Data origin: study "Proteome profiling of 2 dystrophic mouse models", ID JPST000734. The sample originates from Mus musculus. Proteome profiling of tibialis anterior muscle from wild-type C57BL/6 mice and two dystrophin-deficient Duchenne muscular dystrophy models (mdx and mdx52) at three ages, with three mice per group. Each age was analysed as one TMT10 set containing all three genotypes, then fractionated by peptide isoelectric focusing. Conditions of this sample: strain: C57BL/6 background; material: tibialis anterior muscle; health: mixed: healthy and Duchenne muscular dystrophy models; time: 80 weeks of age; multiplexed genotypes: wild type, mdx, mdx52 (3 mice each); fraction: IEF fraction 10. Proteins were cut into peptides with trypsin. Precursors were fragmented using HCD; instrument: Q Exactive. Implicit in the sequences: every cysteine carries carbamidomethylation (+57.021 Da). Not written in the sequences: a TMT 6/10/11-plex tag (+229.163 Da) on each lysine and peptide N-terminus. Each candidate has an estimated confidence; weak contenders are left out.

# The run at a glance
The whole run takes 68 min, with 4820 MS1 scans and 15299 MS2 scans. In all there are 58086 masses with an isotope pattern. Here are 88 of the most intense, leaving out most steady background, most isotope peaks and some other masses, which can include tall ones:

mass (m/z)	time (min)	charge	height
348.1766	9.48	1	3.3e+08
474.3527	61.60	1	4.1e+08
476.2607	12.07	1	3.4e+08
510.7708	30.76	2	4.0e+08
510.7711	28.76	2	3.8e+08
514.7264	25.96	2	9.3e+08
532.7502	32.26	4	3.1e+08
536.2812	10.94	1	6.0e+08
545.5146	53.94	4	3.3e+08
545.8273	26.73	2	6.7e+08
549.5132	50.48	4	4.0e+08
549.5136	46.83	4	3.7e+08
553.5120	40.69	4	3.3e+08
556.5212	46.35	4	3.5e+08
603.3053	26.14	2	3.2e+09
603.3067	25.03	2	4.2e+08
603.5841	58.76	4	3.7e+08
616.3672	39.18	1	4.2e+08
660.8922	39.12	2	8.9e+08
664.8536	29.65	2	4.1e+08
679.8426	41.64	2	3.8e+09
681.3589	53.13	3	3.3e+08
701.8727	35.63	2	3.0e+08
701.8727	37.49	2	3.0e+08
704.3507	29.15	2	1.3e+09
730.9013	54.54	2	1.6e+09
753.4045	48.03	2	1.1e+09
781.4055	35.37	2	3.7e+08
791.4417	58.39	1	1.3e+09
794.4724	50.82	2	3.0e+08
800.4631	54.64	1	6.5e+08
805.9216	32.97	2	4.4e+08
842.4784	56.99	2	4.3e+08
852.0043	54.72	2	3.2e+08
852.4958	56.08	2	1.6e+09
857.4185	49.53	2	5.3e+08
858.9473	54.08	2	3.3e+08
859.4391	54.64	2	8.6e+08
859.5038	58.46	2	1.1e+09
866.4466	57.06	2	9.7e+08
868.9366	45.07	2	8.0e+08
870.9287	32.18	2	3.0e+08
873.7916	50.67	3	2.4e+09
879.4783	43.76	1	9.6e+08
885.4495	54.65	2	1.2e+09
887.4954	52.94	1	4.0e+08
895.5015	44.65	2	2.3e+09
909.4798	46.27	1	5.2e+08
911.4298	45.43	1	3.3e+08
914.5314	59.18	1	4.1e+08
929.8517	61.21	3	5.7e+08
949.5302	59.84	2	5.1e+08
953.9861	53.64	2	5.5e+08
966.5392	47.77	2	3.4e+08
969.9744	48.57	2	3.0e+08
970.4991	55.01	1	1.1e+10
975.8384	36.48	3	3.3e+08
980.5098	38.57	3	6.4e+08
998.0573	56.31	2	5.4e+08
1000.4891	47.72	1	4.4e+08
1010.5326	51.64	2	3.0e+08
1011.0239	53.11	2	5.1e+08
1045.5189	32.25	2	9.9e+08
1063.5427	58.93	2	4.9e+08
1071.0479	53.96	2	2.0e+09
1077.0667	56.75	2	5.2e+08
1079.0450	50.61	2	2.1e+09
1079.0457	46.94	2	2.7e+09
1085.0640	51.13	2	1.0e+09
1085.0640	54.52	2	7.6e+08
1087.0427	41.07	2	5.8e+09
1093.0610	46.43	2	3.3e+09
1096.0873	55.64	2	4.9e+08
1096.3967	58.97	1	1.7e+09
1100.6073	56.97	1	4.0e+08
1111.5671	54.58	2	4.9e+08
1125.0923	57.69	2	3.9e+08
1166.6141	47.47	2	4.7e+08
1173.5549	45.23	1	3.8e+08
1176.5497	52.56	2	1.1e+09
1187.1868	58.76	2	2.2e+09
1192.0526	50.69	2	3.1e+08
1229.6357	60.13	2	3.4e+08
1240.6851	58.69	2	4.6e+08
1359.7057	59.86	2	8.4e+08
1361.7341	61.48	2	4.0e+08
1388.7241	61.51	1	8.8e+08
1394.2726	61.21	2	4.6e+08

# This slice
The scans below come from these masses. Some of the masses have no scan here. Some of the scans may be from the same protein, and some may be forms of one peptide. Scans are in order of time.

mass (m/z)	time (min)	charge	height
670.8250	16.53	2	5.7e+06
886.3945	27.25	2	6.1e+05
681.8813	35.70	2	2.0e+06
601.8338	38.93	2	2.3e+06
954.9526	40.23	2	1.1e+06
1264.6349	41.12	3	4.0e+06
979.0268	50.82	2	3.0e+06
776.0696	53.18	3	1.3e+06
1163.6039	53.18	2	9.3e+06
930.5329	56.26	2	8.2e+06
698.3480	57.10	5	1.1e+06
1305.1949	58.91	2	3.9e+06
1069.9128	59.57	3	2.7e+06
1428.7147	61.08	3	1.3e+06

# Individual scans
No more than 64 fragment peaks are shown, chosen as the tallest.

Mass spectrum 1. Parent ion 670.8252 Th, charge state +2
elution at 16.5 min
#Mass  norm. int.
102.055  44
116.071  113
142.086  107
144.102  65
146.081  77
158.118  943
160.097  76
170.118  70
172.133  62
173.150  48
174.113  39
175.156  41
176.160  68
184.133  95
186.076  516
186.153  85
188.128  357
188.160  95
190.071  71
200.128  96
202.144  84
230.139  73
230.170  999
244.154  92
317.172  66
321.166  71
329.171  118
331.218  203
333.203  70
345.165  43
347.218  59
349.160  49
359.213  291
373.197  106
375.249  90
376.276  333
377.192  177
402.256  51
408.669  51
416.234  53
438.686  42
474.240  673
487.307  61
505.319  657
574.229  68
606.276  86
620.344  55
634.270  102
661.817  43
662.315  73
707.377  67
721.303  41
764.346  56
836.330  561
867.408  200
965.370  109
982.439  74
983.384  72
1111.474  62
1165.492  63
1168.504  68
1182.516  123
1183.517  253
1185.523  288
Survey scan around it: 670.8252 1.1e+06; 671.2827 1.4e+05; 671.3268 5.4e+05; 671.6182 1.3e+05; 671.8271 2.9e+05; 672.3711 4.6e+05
Identified fragments:
376.276  y1
505.319  y2
620.344  y3
707.377  y4
867.408  y5
982.439  y6
359.213  b1
474.240  b2
634.270  b3
721.303  b4
836.330  b5
965.370  b6
487.307  y2-18
331.218  a1
606.276  a3
661.817  precursor-18^2
662.315  precursor-17^2
102.055  immonium E
230.170  whole tag
Match: EDCSDEK, probability 99%
Source protein: Protein-arginine deiminase type-2 (Padi2, Q08642)

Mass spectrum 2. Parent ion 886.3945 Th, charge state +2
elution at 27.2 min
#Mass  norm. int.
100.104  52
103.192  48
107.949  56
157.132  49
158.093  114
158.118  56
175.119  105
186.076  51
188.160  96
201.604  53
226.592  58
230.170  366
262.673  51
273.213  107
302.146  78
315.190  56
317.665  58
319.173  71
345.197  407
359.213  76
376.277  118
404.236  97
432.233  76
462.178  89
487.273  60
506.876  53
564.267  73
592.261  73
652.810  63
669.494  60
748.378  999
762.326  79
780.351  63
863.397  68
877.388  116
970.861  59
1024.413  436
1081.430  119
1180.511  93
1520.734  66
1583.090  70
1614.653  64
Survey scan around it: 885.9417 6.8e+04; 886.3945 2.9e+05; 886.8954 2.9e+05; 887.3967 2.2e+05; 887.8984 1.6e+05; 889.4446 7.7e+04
Identified fragments:
175.119  y1
319.173  y3
748.378  y7
863.397  y8
345.197  b1
432.233  b2
592.261  b3
780.351  b5
1024.413  b7
1081.430  b8
1180.511  b9
158.093  y1-17
302.146  y3-17
462.178  y4-17
762.326  b5-18
404.236  a2
564.267  a3
877.388  precursor-18^2
230.170  whole tag
Match: DSCTSEDGVLCSGR, probability 99%
Source protein: Integrin beta-6 (Itgb6, Q9Z0T9)

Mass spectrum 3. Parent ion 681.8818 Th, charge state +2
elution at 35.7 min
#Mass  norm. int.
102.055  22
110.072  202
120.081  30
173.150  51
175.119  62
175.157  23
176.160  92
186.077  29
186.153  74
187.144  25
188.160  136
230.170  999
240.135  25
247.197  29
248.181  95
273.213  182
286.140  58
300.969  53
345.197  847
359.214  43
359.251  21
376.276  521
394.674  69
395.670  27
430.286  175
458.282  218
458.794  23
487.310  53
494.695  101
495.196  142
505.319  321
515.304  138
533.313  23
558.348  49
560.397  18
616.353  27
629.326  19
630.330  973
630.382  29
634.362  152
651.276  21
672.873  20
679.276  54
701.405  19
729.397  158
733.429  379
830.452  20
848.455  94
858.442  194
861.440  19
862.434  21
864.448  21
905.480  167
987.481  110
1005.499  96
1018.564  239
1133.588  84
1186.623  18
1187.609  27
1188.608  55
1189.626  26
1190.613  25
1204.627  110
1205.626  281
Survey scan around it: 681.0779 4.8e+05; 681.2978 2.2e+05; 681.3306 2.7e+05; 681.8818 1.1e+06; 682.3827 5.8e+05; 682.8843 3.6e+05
Identified fragments:
376.276  y1
505.319  y2
634.362  y3
733.429  y4
848.455  y5
905.480  y6
1018.564  y7
345.197  b1
458.282  b2
515.304  b3
630.330  b4
729.397  b5
858.442  b6
987.481  b7
359.251  y1-17
616.353  y3-18
830.452  y5-18
430.286  a2
487.310  a3
701.405  a5
672.873  precursor-18^2
286.140  internal LGD
102.055  immonium E
230.170  whole tag
Match: DLGDVEEK, probability 99%
Source protein: Sec1 family domain-containing protein 2 (Scfd2, Q8BTY8)

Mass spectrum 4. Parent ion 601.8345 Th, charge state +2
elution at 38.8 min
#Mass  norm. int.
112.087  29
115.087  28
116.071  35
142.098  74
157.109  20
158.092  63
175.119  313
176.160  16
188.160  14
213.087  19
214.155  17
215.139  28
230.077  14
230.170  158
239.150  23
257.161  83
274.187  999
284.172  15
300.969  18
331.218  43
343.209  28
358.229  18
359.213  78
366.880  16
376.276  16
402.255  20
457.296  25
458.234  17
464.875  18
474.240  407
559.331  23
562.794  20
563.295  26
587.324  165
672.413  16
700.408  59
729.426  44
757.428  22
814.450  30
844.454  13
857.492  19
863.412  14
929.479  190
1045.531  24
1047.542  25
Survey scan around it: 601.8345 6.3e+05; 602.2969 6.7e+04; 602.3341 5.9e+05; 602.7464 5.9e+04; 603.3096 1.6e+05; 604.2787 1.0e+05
Identified fragments:
175.119  y1
274.187  y2
729.426  y7
844.454  y8
359.213  b1
474.240  b2
587.324  b3
700.408  b4
757.428  b5
814.450  b6
929.479  b7
157.109  y1-18
158.092  y1-17
257.161  y2-17
331.218  a1
559.331  a3
672.413  a4
230.077  internal GGD
112.087  immonium R-17
230.170  whole tag
Match: EDILGGDVR, probability 99%
Source protein: Xin actin-binding repeat-containing protein 2 (Xirp2, Q4U4S6)

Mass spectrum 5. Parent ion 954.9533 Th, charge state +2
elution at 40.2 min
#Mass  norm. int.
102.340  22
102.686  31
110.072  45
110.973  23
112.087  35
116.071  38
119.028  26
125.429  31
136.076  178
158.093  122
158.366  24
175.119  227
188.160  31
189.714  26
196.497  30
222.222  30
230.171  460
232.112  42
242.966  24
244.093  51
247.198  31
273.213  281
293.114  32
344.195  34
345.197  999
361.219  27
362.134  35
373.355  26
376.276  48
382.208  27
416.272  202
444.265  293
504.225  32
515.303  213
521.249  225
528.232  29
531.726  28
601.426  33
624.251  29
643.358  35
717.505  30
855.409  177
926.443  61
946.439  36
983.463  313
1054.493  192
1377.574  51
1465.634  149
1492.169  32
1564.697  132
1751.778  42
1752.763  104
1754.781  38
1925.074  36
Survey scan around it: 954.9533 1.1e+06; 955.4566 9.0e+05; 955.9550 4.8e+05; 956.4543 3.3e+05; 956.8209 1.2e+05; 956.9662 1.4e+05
Identified fragments:
175.119  y1
361.219  y3
521.249  y4
1054.493  y9
1465.634  y13
1564.697  y14
345.197  b1
444.265  b2
515.303  b3
643.358  b4
855.409  b6
926.443  b7
983.463  b8
158.093  y1-17
344.195  y3-17
504.225  y4-17
1377.574  y12-17
416.272  a2
946.439  precursor-17^2
244.093  internal QD
293.114  internal YE
112.087  immonium R-17
136.076  immonium Y
230.171  whole tag
Match: DVAQDD[-18.0106]AGLYECVSR, probability 45% or DVAQD[-18.0106]DAGLYECVSR, probability 45%
These differ only in where the modification sits.
Source protein: Obscurin (Obscn, A2AAJ9)

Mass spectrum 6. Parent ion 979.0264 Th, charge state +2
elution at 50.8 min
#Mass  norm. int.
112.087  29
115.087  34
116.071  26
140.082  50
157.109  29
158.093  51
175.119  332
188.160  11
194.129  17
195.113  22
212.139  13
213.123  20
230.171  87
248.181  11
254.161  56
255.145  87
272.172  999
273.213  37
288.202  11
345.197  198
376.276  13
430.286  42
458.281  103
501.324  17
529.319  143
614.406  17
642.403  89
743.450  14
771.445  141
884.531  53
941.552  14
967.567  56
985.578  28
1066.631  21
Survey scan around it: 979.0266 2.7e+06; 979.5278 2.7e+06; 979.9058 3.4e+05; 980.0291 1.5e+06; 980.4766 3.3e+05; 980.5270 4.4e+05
Identified fragments:
175.119  y1
272.172  y2
345.197  b1
458.281  b2
529.319  b3
642.403  b4
771.445  b5
884.531  b6
985.578  b7
157.109  y1-18
158.093  y1-17
254.161  y2-18
255.145  y2-17
967.567  b7-18
1066.631  b8-18
430.286  a2
501.324  a3
614.406  a4
743.450  a5
112.087  immonium R-17
230.171  whole tag
Match: DIALEITVTNSPSDPR, probability 99%
Source protein: Integrin alpha-6 (Itga6, Q61739)

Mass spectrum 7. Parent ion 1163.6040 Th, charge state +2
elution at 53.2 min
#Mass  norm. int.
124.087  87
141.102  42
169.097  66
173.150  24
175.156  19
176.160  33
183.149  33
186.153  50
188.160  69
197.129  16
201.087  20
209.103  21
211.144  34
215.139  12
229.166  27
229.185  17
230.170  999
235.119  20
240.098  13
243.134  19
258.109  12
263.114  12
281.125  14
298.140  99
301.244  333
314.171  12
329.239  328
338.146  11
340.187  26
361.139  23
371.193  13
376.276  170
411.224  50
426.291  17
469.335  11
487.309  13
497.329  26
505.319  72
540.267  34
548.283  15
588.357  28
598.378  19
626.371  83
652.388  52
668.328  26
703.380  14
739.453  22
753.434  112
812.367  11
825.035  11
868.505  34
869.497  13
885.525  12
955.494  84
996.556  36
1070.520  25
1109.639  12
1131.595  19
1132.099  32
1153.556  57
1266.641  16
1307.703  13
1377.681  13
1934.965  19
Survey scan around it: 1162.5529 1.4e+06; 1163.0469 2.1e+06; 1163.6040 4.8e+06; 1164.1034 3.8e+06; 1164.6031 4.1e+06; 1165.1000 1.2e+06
Identified fragments:
376.276  y1
505.319  y2
652.388  y3
753.434  y4
955.494  y6
1070.520  y7
329.239  b1
426.291  b2
497.329  b3
626.371  b4
739.453  b5
868.505  b6
996.556  b7
1109.639  b8
487.309  y2-18
1153.556  y8-64
1266.641  y9-64
1307.703  b10-64
301.244  a1
469.335  a3
598.378  a4
1131.595  precursor-64^2
298.140  internal PAE
314.171  internal AEL
371.193  internal LEQ
411.224  internal PAEL
540.267  internal PAELE
668.328  internal PAELEQ
230.170  whole tag
1132.099  precursor-64^2 13C
Match: VPAELEQIM[+15.9949]DSDTFEK, probability 99%
Source protein: CAAX prenyl protease 1 homolog (Zmpste24, Q80W54)

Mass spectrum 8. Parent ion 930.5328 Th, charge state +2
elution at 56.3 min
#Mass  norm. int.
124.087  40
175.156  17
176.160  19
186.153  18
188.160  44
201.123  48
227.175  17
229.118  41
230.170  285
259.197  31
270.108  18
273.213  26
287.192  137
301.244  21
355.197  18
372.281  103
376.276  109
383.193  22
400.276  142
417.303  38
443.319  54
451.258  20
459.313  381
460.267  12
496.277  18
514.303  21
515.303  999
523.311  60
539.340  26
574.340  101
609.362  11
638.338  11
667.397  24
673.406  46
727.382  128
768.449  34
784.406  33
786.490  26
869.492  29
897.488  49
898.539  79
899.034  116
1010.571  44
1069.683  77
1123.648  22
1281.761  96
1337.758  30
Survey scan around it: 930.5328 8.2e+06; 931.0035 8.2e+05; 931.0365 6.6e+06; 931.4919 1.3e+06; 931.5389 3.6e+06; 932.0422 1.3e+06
Identified fragments:
376.276  y1
523.311  y2
638.338  y3
287.192  b1
400.276  b2
515.303  b3
727.382  b5
784.406  b6
897.488  b7
1010.571  b8
1123.648  b9
1337.758  b11
459.313  y2-64
574.340  y3-64
673.406  y4-64
786.490  y5-64
1069.683  y8-64
1281.761  y10-64
259.197  a1
372.281  a2
869.492  a7
201.123  internal LD-28
227.175  internal LL
229.118  internal LD
270.108  internal PDG
383.193  internal PDGL
496.277  internal PDGLL
609.362  internal PDGLLL
230.170  whole tag
Match: GLDPDGLLLVDM[+15.9949]K, probability 99%
Source protein: Hemicentin-2 (Hmcn2, A2AJ76)

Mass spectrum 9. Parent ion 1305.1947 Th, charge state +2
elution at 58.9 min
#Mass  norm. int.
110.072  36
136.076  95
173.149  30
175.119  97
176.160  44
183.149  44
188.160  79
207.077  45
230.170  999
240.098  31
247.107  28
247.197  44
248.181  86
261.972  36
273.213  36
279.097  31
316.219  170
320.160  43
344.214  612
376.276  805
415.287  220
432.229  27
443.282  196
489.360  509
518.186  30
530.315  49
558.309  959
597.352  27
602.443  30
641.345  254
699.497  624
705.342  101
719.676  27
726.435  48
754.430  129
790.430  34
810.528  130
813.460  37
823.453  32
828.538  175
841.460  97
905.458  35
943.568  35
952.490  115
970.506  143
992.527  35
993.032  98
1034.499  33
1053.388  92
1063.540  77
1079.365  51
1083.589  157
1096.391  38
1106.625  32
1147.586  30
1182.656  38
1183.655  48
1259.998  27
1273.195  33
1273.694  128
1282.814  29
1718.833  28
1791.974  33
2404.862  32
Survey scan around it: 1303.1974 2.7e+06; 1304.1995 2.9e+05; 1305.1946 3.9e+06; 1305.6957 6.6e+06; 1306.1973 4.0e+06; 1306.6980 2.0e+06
Identified fragments:
376.276  y1
489.360  y2
602.443  y3
699.497  y4
828.538  y5
943.568  y6
1106.625  y7
1791.974  y13
344.214  b1
443.282  b2
558.309  b3
705.342  b4
905.458  b6
1034.499  b7
1147.586  b8
810.528  y5-18
641.345  b4-64
754.430  b5-64
841.460  b6-64
970.506  b7-64
1083.589  b8-64
1182.656  b9-64
316.219  a1
415.287  a2
530.315  a3
1273.195  precursor-64^2
279.097  internal YD
136.076  immonium Y
230.170  whole tag
1183.655  b9-64 13C
Match: NVDM[+15.9949]LSELVQEYDEPILK, probability 99%
Source protein: Nucleosome assembly protein 1-like 4 (Nap1l4, Q78ZA7)

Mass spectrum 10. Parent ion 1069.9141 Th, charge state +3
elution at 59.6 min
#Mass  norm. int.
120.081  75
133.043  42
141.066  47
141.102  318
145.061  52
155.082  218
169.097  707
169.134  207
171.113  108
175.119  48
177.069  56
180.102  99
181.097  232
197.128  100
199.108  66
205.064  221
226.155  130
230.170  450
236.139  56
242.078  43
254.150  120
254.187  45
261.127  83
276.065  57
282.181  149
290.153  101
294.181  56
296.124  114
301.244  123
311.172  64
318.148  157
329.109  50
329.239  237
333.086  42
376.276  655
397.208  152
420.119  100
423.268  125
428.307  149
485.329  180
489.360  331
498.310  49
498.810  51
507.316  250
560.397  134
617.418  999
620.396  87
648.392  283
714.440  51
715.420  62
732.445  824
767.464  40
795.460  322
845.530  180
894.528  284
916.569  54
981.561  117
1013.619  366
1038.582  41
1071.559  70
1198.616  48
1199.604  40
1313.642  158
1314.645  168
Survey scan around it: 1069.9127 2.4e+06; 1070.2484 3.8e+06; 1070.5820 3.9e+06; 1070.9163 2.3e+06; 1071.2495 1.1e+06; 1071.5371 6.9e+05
Identified fragments:
376.276  y1
489.360  y2
560.397  y3
617.418  y4
732.445  y5
845.530  y6
423.268  y6^2
916.569  y7
1013.619  y8
507.316  y8^2
329.239  b1
428.307  b2
485.329  b3
648.392  b4
795.460  b5
894.528  b6
981.561  b7
1038.582  b8
1198.616  b9
1313.642  b10
715.420  y5-17
301.244  a1
620.396  a4
767.464  a5
141.102  internal PA-28
145.061  internal SG
155.082  internal GP
169.097  internal PA
169.134  internal PV-28
171.113  internal GI
177.069  internal M[+15.9949]G-28
181.097  internal PT-18
197.128  internal PV
199.108  internal PT
205.064  internal M[+15.9949]G
254.150  internal GPV
261.127  internal IM[+15.9949]
276.065  internal CD
282.181  internal PAI
294.181  internal PVP
318.148  internal IM[+15.9949]G
333.086  internal GCD
397.208  internal PAIN[+0.9840]
420.119  internal SGCD
120.081  immonium F
133.043  immonium C(cam)
230.170  whole tag
1314.645  b10 13C
Match: VVGYFVSGCDPTIM[+15.9949]GIGPVPAIN[+0.9840]GALK, probability 75% or VVGYFVSGCDPTIMGIGP[+15.9949]VPAIN[+0.9840]GALK, probability 10% or VVGYFVSGCDP[+15.9949]TIMGIGPVPAIN[+0.9840]GALK, probability 10%
These differ only in where the modification sits.
Source protein: 3-ketoacyl-CoA thiolase, mitochondrial (Acaa2, Q8BWT1)

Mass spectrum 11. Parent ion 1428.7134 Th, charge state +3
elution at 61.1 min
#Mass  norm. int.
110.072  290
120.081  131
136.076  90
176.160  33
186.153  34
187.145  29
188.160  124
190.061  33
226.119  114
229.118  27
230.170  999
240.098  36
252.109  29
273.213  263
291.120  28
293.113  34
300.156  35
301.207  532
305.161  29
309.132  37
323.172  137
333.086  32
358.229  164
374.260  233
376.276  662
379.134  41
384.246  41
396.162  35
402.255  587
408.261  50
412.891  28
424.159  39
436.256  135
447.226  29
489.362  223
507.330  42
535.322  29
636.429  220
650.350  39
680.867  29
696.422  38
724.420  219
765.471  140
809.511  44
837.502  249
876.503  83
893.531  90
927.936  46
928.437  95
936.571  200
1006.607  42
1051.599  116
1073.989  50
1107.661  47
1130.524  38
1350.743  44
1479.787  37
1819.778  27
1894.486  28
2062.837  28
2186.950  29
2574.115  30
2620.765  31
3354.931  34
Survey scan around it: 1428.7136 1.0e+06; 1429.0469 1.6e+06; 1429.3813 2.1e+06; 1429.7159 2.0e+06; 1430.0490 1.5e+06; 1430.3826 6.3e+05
Identified fragments:
376.276  y1
489.362  y2
636.429  y3
765.471  y4
893.531  y5
1006.607  y6
1107.661  y7
1350.743  y9
1479.787  y10
301.207  b1
402.255  b2
724.420  b5
837.502  b6
936.571  b7
1051.599  b8
927.936  b15^2
1073.989  b17^2
1130.524  b18^2
876.503  y5-17
384.246  b2-18
273.213  a1
374.260  a2
696.422  a5
809.511  a6
226.119  internal PQ
229.118  internal VE
252.109  internal NH
293.113  internal YE
300.156  internal VEA
309.132  internal GNH
323.172  internal PPQ
333.086  internal CGD
424.159  internal N[+0.9840]GNH
436.256  internal PPQI
447.226  internal FVEA
535.322  internal PPQIV
650.350  internal PPQIVN[+0.9840]
110.072  immonium H
120.081  immonium F
136.076  immonium Y
230.170  whole tag
928.437  b15^2 13C
Match: ATPPQIVN[+0.9840]GNHYCGDYELFVEAVEQDTLQEFLK, probability 98%
Source protein: SH3 domain-binding glutamic acid-rich-like protein 3 (Sh3bgrl3, Q91VW3)

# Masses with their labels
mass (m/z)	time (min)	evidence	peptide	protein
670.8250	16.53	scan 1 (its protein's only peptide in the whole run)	EDCSDEK	Padi2 (rests on one peptide)
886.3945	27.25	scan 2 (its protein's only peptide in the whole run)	DSCTSEDGVLCSGR	Itgb6 (rests on one peptide)
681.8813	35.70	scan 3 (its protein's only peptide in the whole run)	DLGDVEEK	Scfd2 (rests on one peptide)
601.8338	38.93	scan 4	EDILGGDVR	Xirp2
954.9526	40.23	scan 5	DVAQDD[-18.0106]AGLYECVSR (site uncertain)	Obscn
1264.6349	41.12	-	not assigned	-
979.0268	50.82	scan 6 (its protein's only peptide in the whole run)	DIALEITVTNSPSDPR	Itga6 (rests on one peptide)
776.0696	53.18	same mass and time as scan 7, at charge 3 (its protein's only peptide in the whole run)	VPAELEQIM[+15.9949]DSDTFEK	Zmpste24 (rests on one peptide)
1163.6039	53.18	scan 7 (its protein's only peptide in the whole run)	VPAELEQIM[+15.9949]DSDTFEK	Zmpste24 (rests on one peptide)
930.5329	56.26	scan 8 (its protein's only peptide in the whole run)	GLDPDGLLLVDM[+15.9949]K	Hmcn2 (rests on one peptide)
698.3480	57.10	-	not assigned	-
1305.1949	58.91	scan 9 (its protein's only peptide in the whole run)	NVDM[+15.9949]LSELVQEYDEPILK	Nap1l4 (rests on one peptide)
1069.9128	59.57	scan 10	VVGYFVSGCDPTIM[+15.9949]GIGPVPAIN[+0.9840]GALK (site uncertain)	Acaa2
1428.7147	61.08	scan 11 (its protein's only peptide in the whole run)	ATPPQIVN[+0.9840]GNHYCGDYELFVEAVEQDTLQEFLK	Sh3bgrl3 (rests on one peptide)